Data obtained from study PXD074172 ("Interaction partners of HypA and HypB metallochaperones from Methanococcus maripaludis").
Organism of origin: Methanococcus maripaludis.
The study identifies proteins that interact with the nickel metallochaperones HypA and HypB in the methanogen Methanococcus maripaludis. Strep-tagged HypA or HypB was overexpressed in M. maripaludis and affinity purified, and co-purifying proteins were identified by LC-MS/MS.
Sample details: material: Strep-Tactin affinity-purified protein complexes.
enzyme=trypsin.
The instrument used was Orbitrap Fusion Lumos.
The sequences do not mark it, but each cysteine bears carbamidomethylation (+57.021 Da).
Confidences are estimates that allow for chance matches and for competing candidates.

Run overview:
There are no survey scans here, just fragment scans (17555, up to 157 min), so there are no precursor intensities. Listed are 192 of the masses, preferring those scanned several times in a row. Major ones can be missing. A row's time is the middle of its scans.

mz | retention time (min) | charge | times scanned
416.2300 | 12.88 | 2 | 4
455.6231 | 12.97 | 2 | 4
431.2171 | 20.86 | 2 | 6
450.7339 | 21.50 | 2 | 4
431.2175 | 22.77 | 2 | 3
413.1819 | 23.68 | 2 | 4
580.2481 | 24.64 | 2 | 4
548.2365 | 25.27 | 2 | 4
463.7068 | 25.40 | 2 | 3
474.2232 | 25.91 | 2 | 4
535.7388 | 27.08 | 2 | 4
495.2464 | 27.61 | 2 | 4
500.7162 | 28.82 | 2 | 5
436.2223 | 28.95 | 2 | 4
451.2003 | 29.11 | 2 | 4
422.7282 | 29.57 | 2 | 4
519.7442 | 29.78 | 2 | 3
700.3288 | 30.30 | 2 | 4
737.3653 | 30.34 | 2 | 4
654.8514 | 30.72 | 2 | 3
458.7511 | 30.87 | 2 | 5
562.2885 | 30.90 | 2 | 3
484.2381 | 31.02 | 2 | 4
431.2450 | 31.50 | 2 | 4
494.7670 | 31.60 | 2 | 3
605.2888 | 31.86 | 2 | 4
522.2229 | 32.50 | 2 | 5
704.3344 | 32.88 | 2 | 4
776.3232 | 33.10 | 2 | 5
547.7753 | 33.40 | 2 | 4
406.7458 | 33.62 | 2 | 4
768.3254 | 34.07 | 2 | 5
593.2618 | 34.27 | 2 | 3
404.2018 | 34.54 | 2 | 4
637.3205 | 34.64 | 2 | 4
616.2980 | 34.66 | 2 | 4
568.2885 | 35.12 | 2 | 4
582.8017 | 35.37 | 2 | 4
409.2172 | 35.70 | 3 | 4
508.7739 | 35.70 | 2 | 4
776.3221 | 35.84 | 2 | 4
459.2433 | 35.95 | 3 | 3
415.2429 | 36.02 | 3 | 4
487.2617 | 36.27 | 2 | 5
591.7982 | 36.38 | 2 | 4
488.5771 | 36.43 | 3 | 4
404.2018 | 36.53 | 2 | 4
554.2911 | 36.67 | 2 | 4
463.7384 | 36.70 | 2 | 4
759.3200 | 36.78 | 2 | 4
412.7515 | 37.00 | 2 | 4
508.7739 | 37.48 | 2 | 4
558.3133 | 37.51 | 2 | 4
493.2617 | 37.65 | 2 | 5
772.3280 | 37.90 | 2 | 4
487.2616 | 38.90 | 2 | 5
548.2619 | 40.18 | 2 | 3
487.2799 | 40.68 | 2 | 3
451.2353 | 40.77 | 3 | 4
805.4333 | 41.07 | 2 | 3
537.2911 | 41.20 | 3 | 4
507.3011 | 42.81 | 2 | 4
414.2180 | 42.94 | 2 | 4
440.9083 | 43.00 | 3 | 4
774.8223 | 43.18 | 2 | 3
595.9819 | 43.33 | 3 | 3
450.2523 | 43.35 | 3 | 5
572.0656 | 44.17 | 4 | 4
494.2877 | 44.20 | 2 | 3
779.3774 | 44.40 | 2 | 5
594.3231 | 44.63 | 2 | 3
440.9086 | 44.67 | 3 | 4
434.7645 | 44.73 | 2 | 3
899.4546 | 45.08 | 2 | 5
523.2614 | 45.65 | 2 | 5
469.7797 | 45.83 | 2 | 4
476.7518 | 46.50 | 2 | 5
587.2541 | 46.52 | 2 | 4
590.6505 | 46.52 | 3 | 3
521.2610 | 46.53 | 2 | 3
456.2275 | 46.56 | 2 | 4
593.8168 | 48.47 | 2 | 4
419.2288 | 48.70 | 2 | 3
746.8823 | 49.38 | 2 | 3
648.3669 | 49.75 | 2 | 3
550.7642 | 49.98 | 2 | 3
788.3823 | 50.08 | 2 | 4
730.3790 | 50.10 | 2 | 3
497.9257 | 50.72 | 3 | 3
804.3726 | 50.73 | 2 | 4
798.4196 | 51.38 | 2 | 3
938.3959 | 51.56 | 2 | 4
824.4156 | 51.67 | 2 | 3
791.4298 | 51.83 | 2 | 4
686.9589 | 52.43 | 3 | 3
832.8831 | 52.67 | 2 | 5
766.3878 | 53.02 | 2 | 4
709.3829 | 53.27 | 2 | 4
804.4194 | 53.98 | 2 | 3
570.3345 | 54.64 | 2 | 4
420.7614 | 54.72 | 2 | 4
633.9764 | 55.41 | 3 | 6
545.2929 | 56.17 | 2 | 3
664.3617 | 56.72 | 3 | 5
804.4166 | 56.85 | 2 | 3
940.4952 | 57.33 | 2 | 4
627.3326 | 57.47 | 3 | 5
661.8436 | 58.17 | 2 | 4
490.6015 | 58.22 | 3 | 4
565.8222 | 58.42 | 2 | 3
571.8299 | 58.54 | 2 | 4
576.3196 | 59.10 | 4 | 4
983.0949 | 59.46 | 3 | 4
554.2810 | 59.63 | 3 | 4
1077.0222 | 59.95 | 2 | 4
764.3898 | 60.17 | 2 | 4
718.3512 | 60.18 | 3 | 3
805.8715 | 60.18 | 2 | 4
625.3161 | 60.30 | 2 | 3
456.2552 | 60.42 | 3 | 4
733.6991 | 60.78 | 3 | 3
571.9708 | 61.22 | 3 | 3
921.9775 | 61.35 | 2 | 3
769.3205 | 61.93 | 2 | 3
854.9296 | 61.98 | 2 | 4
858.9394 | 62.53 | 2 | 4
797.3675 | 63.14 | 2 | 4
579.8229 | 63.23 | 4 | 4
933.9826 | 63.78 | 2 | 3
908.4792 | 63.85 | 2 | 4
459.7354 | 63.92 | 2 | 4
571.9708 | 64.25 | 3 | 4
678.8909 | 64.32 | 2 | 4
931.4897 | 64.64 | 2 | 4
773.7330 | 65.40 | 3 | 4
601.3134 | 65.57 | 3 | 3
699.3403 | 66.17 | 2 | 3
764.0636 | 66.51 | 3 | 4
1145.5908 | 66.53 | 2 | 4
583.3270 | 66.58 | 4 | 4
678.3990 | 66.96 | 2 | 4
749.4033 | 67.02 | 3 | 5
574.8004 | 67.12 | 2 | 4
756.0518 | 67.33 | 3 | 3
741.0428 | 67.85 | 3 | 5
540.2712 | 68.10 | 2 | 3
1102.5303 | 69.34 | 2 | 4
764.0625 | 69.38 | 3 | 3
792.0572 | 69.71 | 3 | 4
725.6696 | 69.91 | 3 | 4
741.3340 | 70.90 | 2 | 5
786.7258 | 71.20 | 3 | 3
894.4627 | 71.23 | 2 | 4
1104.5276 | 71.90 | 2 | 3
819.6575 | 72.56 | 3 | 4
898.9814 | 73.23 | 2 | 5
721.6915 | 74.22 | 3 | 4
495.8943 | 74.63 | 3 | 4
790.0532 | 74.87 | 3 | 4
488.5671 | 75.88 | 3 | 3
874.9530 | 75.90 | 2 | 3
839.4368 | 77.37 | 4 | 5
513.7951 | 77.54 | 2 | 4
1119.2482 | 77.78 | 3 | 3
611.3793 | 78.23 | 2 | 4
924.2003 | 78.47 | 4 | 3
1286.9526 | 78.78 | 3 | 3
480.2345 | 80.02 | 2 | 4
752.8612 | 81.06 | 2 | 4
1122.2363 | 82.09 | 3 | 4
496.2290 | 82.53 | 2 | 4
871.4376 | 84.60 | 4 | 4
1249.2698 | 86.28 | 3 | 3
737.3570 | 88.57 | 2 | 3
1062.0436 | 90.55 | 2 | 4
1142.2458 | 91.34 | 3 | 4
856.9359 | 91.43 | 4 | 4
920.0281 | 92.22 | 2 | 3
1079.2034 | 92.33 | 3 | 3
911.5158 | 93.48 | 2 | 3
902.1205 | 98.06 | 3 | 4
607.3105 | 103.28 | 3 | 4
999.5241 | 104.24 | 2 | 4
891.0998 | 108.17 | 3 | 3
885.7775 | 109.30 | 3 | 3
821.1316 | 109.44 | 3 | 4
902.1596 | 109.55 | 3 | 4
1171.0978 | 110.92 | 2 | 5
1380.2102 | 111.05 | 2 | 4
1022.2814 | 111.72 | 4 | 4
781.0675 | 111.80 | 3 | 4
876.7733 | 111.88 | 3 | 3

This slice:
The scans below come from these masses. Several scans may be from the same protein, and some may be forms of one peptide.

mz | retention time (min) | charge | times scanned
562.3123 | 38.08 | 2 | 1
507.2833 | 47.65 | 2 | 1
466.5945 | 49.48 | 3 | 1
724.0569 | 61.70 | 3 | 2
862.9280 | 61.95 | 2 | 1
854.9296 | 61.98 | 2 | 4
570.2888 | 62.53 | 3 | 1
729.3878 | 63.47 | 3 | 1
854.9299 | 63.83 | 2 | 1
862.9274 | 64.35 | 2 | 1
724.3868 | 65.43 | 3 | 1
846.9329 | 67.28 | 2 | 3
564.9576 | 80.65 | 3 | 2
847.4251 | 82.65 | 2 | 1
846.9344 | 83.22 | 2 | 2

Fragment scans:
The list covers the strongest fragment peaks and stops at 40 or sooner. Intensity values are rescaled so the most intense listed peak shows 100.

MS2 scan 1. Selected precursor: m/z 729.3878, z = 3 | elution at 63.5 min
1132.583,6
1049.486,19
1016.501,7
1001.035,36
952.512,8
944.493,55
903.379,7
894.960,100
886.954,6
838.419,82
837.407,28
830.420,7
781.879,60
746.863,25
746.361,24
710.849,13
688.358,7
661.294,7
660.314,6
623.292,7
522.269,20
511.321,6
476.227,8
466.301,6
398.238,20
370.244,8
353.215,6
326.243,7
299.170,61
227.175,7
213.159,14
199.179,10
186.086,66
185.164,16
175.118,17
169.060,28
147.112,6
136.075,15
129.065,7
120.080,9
Explained peaks:
  175.118 y1
  522.269 y4
  837.407 y7
  1049.486 y9
  660.314 y11++
  710.849 y12++
  746.361 y13++
  781.879 y14++
  838.419 y15++
  894.960 y16++
  944.493 y17++
  1001.035 y18++
  186.086 b2
  299.170 b3
  398.238 b4
  511.321 b5
  169.060 b2-NH3
  370.244 a4
  185.164 int LV-CO
  199.179 int IL-CO
  213.159 int LV
  227.175 int IL
  326.243 int LVI
  746.863 y13++ isotope
Suggested sequence: GQLVILAATNRPDSIDM(+31.99)ALR
Reliability: 85%

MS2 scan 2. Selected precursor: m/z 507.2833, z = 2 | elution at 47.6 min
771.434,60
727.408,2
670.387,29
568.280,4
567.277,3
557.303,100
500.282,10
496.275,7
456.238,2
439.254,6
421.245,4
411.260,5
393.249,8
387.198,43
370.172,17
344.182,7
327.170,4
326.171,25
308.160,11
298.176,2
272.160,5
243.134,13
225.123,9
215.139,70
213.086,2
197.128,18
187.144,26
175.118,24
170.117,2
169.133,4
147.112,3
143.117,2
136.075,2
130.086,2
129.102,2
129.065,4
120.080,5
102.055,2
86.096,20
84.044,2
Explained peaks:
  175.118 y1
  387.198 y3
  500.282 y4
  557.303 y5
  670.387 y6
  771.434 y7
  243.134 b2
  344.182 b3
  370.172 y3-NH3
  225.123 b2-H2O
  326.171 b3-H2O
  439.254 b4-H2O
  496.275 b5-H2O
  102.055 a1
  215.139 a2
  213.086 int PD
  272.160 int TIG
  84.044 imm. E-H2O
  86.096 imm. L/I
Suggested sequence: ELTIGIPDR
Reliability: 50%
Other contenders: EITIGIPDR [50%]

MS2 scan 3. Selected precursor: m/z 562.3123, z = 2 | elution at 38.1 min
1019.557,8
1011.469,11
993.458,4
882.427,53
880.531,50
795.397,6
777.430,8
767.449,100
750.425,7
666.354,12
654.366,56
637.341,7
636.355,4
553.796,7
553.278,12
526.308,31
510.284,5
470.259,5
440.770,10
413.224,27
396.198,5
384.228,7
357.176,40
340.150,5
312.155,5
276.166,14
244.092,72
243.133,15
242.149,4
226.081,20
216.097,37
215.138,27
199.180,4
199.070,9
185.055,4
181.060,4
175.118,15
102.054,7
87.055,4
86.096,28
Explained peaks:
  175.118 y1
  276.166 y2
  413.224 y3
  526.308 y4
  654.366 y5
  767.449 y6
  384.228 y6++
  880.531 y7
  440.770 y7++
  244.092 b2
  357.176 b3
  470.259 b4
  396.198 y3-NH3
  636.355 y5-H2O
  637.341 y5-NH3
  750.425 y6-NH3
  226.081 b2-H2O
  340.150 b3-NH3
  87.055 a1
  216.097 a2
  553.796 p-NH3++
  215.138 int EI-CO
  242.149 int LQ
  243.133 int EI
  86.096 imm. L/I
  102.054 imm. E
Suggested sequence: NEILQIHTR
Reliability: 99%

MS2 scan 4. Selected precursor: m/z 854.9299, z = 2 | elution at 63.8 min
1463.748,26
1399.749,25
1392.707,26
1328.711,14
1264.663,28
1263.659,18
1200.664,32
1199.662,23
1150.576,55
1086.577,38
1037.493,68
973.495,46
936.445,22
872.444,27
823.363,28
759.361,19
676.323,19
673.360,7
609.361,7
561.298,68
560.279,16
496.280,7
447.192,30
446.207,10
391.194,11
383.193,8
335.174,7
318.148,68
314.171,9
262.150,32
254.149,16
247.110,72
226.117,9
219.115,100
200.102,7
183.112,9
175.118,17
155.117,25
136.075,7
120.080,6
Explained peaks:
  175.118 y1
  262.150 y2
  391.194 y3
  561.298 y5
  676.323 y6
  823.363 y7
  936.445 y8
  1037.493 y9
  1150.576 y10
  1263.659 y11
  247.110 b2
  318.148 b3
  446.207 b4
  759.361 y7-CH4SO
  872.444 y8-CH4SO
  973.495 y9-CH4SO
  1086.577 y10-CH4SO
  1199.662 y11-CH4SO
  183.112 b2-CH4SO
  254.149 b3-CH4SO
  219.115 a2
  200.102 int AQ
  1200.664 y11-CH4SO isotope
Suggested sequence: M(+15.99)VAQLLTLM(+15.99)DGLESR
Reliability: 99%

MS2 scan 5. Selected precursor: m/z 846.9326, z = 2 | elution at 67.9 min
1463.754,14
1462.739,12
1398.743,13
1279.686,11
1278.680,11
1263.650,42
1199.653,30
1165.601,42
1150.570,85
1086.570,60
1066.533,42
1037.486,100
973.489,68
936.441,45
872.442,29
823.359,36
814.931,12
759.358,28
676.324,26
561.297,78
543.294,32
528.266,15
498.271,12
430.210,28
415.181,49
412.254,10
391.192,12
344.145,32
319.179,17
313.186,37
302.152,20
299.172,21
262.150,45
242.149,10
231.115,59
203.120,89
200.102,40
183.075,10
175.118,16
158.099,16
Compared with scan 4, the neutral mass is about 15.99 Da lighter. Shared peaks include that scan's y3, y5, y6, y7, y8, y9, y10 and y11. Moved by the same mass: scan 4's b2 to 231.115, b3 to 302.152, b4 to 430.210.
Explained peaks:
  175.118 y1
  262.150 y2
  391.192 y3
  561.297 y5
  676.324 y6
  823.359 y7
  936.441 y8
  1037.486 y9
  1150.570 y10
  1263.650 y11
  1462.739 y13
  231.115 b2
  302.152 b3
  430.210 b4
  543.294 b5
  759.358 y7-CH4SO
  872.442 y8-CH4SO
  973.489 y9-CH4SO
  1086.570 y10-CH4SO
  1199.653 y11-CH4SO
  203.120 a2
  814.931 p-CH4SO++
  200.102 int AQ
  242.149 int QL
  299.172 int VAQ
  313.186 int AQL
  412.254 int VAQL
  415.181 int DGLE
  1463.754 y13 isotope
Suggested sequence: MVAQLLTLM(+15.99)DGLESR
Reliability: 99%

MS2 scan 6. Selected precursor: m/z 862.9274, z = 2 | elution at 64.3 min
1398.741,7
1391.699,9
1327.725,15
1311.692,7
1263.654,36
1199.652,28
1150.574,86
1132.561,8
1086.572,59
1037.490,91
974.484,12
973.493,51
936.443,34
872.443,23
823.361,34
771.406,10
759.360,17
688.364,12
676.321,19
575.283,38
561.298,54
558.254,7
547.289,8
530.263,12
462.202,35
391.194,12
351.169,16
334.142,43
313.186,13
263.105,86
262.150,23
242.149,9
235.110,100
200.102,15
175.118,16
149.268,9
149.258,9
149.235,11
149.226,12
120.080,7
Compared with scan 4, this peptide measures about 16.00 Da heavier. Recurring here: scan 4's y3, y5, y6, y7, y8, y9, y10 and y11. Moved by the same mass: scan 4's b2 to 263.105, b3 to 334.142, b4 to 462.202.
Explained peaks:
  175.118 y1
  262.150 y2
  391.194 y3
  561.298 y5
  676.321 y6
  823.361 y7
  936.443 y8
  1037.490 y9
  1150.574 y10
  1263.654 y11
  1391.699 y12
  263.105 b2
  334.142 b3
  462.202 b4
  575.283 b5
  688.364 b6
  759.360 y7-CH4SO
  872.443 y8-CH4SO
  973.493 y9-CH4SO
  1086.572 y10-CH4SO
  1132.561 y10-H2O
  1199.652 y11-CH4SO
  1327.725 y12-CH4SO
  558.254 b5-NH3
  771.406 b7-H2O
  235.110 a2
  547.289 a5
  200.102 int AQ
  242.149 int QL
  313.186 int AQL
Suggested sequence: M(+31.99)VAQLLTLM(+15.99)DGLESR
Reliability: 90%

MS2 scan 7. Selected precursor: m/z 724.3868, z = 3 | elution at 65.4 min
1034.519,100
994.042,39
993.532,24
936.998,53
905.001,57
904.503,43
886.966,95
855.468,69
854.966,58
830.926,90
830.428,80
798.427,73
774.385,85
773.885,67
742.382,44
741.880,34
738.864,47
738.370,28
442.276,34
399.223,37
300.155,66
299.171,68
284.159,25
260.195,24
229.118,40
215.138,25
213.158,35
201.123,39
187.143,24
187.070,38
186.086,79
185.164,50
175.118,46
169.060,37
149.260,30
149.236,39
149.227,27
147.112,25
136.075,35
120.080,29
Explained peaks: no ion series assigned
Suggested sequence: not identified

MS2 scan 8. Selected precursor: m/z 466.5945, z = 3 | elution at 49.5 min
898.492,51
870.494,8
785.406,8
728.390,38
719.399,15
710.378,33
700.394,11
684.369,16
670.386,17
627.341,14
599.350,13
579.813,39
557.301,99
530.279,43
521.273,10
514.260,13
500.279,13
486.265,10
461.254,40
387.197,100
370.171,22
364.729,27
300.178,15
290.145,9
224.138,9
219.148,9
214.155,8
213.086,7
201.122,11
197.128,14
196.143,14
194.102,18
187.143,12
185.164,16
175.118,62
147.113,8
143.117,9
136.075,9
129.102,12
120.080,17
Explained peaks:
  175.118 y1
  290.145 y2
  387.197 y3
  194.102 y3++
  500.279 y4
  557.301 y5
  670.386 y6
  514.260 b4
  627.341 b5
  728.390 b6
  898.492 b8
  370.171 y3-NH3
  710.378 b6-H2O
  201.122 a2
  486.265 a4
  599.350 a5
  700.394 a6
  870.494 a8
  213.086 int PD
Suggested sequence: LDRELTIGIPDR
Reliability: 50%
Other contenders: LDREITIGIPDR [50%]

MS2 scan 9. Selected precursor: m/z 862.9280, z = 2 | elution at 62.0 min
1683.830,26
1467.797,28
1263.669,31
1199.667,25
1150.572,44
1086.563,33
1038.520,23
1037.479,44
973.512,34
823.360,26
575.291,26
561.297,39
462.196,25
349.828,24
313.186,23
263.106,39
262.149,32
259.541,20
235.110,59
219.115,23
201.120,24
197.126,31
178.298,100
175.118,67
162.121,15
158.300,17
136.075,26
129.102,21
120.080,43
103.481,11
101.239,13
The same precursor as scan 6, but 2 min earlier. Recurring here: scan 6's b5, y1, y2, y5, y7, y9, y10 and y11.
Explained peaks:
  175.118 y1
  262.149 y2
  561.297 y5
  823.360 y7
  1037.479 y9
  1150.572 y10
  1263.669 y11
  263.106 b2
  462.196 b4
  575.291 b5
  235.110 a2
  313.186 int AQL
Suggested sequence: M(+31.99)VAQLLTLM(+15.99)DGLESR
Reliability: 85%

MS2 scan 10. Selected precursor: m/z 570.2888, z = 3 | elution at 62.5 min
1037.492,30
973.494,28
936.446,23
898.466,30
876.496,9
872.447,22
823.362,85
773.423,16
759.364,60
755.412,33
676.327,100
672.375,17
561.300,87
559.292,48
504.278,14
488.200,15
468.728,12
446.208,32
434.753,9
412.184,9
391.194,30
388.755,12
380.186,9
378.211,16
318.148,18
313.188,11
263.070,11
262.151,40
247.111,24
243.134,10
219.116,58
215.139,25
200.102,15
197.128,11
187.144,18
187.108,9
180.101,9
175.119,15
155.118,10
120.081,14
The same neutral mass as scan 4, at another charge. Recurring here: that scan's y1, y2, y3, y5, y6, y7, y8 and y9.
Explained peaks:
  175.119 y1
  262.151 y2
  391.194 y3
  504.278 y4
  561.300 y5
  676.327 y6
  823.362 y7
  412.184 y7++
  936.446 y8
  468.728 y8++
  1037.492 y9
  247.111 b2
  318.148 b3
  446.208 b4
  559.292 b5
  672.375 b6
  773.423 b7
  759.364 y7-CH4SO
  380.186 y7-CH4SO++
  872.447 y8-CH4SO
  973.494 y9-CH4SO
  755.412 b7-H2O
  219.116 a2
  187.144 int LT-CO
  197.128 int LT-H2O
  200.102 int AQ
  215.139 int LT
  243.134 int LE
  263.070 int M(+15.99)D
  313.188 int AQL
Suggested sequence: M(+15.99)VAQLLTLM(+15.99)DGLESR
Reliability: 99%

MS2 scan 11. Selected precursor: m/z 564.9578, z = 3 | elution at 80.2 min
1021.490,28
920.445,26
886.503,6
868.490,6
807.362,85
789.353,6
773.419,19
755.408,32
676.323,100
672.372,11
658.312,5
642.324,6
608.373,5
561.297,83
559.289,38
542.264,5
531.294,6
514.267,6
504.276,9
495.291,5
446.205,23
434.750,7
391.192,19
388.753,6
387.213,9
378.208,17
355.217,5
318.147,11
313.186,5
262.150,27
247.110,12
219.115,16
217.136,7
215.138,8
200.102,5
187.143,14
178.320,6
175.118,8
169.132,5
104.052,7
The same neutral mass as scan 5, in a different charge state, but 12 min later. A modification may sit on another residue here, which would move the fragments between the two sites. The peaks in common include scan 5's y1, y2, y3, y5 and y6.
Explained peaks:
  175.118 y1
  262.150 y2
  391.192 y3
  504.276 y4
  561.297 y5
  676.323 y6
  807.362 y7
  920.445 y8
  1021.490 y9
  247.110 b2
  318.147 b3
  446.205 b4
  559.289 b5
  672.372 b6
  773.419 b7
  886.503 b8
  658.312 y6-H2O
  789.353 y7-H2O
  495.291 b5-CH4SO
  542.264 b5-NH3
  608.373 b6-CH4SO
  755.408 b7-H2O
  868.490 b8-H2O
  219.115 a2
  531.294 a5
  187.143 int LT-CO
  200.102 int AQ
  215.138 int LT
  313.186 int AQL
  104.052 imm. M
Suggested sequence: M(+15.99)VAQLLTLMDGLESR
Reliability: 99%

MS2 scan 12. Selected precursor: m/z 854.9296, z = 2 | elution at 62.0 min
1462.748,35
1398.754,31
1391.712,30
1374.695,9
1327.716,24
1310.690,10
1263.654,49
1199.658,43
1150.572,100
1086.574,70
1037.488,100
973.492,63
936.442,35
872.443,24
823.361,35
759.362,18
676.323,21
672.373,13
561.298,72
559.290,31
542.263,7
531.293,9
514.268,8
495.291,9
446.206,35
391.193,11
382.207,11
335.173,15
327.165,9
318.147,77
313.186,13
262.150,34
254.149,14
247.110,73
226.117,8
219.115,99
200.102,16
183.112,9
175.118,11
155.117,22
The same neutral mass as scan 10, at another charge and at about the same time. Shared peaks include scan 10's y1, y2, y3, y5, y6, y7, y8 and y9.
Explained peaks:
  175.118 y1
  262.150 y2
  391.193 y3
  561.298 y5
  676.323 y6
  823.361 y7
  936.442 y8
  1037.488 y9
  1150.572 y10
  1263.654 y11
  1391.712 y12
  1462.748 y13
  247.110 b2
  318.147 b3
  446.206 b4
  559.290 b5
  672.373 b6
  759.362 y7-CH4SO
  872.443 y8-CH4SO
  973.492 y9-CH4SO
  1086.574 y10-CH4SO
  1199.658 y11-CH4SO
  1327.716 y12-CH4SO
  1374.695 y12-NH3
  1398.754 y13-CH4SO
  183.112 b2-CH4SO
  254.149 b3-CH4SO
  382.207 b4-CH4SO
  495.291 b5-CH4SO
  542.263 b5-NH3
  219.115 a2
  531.293 a5
  200.102 int AQ
  313.186 int AQL
Suggested sequence: M(+15.99)VAQLLTLM(+15.99)DGLESR
Reliability: 99%

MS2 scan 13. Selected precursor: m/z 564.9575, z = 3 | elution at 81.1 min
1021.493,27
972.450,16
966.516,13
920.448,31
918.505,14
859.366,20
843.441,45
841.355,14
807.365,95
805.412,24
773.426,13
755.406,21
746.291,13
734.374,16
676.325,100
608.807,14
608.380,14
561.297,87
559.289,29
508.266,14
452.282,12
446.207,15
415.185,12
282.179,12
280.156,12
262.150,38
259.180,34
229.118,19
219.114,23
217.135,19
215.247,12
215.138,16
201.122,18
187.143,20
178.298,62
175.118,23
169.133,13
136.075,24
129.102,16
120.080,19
The same neutral mass as scan 5, at another charge, but 13 min later. A modification may sit on another residue here, which would move the fragments between the two sites. The peaks in common include scan 5's y1, y2, y5 and y6.
Explained peaks:
  175.118 y1
  262.150 y2
  561.297 y5
  676.325 y6
  807.365 y7
  920.448 y8
  1021.493 y9
  446.207 b4
  559.289 b5
  773.426 b7
  755.406 b7-H2O
  219.114 a2
  187.143 int LT-CO
  215.138 int LT
  415.185 int DGLE
Suggested sequence: M(+15.99)VAQLLTLMDGLESR
Reliability: 99%

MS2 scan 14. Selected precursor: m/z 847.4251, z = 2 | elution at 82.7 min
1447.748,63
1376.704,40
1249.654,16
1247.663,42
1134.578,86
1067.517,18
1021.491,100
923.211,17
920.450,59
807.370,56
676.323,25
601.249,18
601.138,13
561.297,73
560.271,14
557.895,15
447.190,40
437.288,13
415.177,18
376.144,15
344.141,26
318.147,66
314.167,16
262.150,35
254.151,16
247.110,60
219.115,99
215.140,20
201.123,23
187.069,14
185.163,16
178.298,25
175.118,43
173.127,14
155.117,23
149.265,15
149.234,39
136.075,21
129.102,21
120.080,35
Compared with scan 11, the neutral mass is about 0.98 Da heavier. Shared peaks include scan 11's b3, y1, y2, y5, y6, y7, y8 and y9. Shifted by that mass: scan 11's b4 to 447.190, b5 to 560.271.
Explained peaks:
  175.118 y1
  262.150 y2
  561.297 y5
  676.323 y6
  807.370 y7
  920.450 y8
  1021.491 y9
  1134.578 y10
  1247.663 y11
  1376.704 y12
  1447.748 y13
  247.110 b2
  318.147 b3
  447.190 b4
  560.271 b5
  254.151 b3-CH4SO
  219.115 a2
  215.140 int LT
  314.167 int AQ(+0.98)L
  415.177 int DGLE
Suggested sequence: M(+15.99)VAQ(+0.98)LLTLMDGLESR
Reliability: 99%

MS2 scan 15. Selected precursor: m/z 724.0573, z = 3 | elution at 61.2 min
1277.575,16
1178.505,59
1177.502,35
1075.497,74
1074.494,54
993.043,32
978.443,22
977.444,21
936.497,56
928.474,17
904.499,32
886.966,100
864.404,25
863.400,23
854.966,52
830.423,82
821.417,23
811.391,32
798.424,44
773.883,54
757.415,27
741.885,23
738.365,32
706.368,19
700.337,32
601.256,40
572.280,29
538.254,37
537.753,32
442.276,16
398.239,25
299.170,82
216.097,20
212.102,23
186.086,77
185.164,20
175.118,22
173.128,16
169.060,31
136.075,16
Compared with scan 1, the neutral mass is about 15.99 Da lighter. The peaks in common include scan 1's b2, b3, b4 and y1. Moved by the same mass, divided by the ion's charge: scan 1's y7 to 821.417, y13++ to 738.365, y14++ to 773.883, y15++ to 830.423, y16++ to 886.966.
Explained peaks:
  175.118 y1
  821.417 y7
  738.365 y13++
  773.883 y14++
  830.423 y15++
  886.966 y16++
  936.497 y17++
  993.043 y18++
  186.086 b2
  299.170 b3
  398.239 b4
  442.276 y4-CH4SO
  757.415 y7-CH4SO
  706.368 y13-CH4SO++
  741.885 y14-CH4SO++
  798.424 y15-CH4SO++
  854.966 y16-CH4SO++
  904.499 y17-CH4SO++
  169.060 b2-NH3
  216.097 int TN
Suggested sequence: GQLVILAATNRPDSIDM(+15.99)ALR
Reliability: 90%

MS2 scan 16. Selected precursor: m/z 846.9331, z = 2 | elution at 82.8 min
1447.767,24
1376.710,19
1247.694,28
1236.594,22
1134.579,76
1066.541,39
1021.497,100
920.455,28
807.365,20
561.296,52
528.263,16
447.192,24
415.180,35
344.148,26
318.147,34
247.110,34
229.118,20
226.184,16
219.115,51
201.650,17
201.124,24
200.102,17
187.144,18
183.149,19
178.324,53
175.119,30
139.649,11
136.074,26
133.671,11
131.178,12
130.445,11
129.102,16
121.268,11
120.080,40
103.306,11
The same neutral mass as scan 11, at another charge, but 3 min later. The peaks in common include that scan's b2, b3, y1, y5, y7, y8 and y9.
Explained peaks:
  175.119 y1
  561.296 y5
  807.365 y7
  920.455 y8
  1021.497 y9
  1134.579 y10
  247.110 b2
  318.147 b3
  219.115 a2
  200.102 int AQ
  415.180 int DGLE
Suggested sequence: M(+15.99)VAQLLTLMDGLESR
Reliability: 99%

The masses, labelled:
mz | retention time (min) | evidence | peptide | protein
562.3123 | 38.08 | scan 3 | NEILQIHTR | Transitional endoplasmic reticulum ATPase (A0A7J9P876)
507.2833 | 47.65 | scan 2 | ELTIGIPDR (I or L uncertain) | Transitional endoplasmic reticulum ATPase (A0A7J9P876)
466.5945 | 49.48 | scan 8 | LDRELTIGIPDR (I or L uncertain) | Transitional endoplasmic reticulum ATPase (A0A7J9P876)
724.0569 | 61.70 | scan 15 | GQLVILAATNRPDSIDM(+15.99)ALR | Transitional endoplasmic reticulum ATPase (A0A7J9P876)
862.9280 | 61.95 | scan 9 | M(+31.99)VAQLLTLM(+15.99)DGLESR | Transitional endoplasmic reticulum ATPase (A0A7J9P876)
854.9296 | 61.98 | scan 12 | M(+15.99)VAQLLTLM(+15.99)DGLESR | Transitional endoplasmic reticulum ATPase (A0A7J9P876)
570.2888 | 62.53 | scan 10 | M(+15.99)VAQLLTLM(+15.99)DGLESR | Transitional endoplasmic reticulum ATPase (A0A7J9P876)
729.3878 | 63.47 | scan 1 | GQLVILAATNRPDSIDM(+31.99)ALR | Transitional endoplasmic reticulum ATPase (A0A7J9P876)
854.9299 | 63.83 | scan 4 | M(+15.99)VAQLLTLM(+15.99)DGLESR | Transitional endoplasmic reticulum ATPase (A0A7J9P876)
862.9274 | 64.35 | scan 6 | M(+31.99)VAQLLTLM(+15.99)DGLESR | Transitional endoplasmic reticulum ATPase (A0A7J9P876)
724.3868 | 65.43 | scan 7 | unassigned | -
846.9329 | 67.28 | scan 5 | MVAQLLTLM(+15.99)DGLESR | Transitional endoplasmic reticulum ATPase (A0A7J9P876)
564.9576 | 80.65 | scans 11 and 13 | M(+15.99)VAQLLTLMDGLESR | Transitional endoplasmic reticulum ATPase (A0A7J9P876)
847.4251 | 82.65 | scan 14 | M(+15.99)VAQ(+0.98)LLTLMDGLESR | Transitional endoplasmic reticulum ATPase (A0A7J9P876)
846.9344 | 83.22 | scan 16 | M(+15.99)VAQLLTLMDGLESR | Transitional endoplasmic reticulum ATPase (A0A7J9P876)

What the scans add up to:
- Scans 1, 2, 3, 4, 5, 6, 8, 9, 10, 11, 12, 13, 14, 15 and 16: 5 peptides of Transitional endoplasmic reticulum ATPase (HNP88_000152, A0A7J9P876). These scans cover residues 297-331, 336-347 and 351-359 of its 788 residues.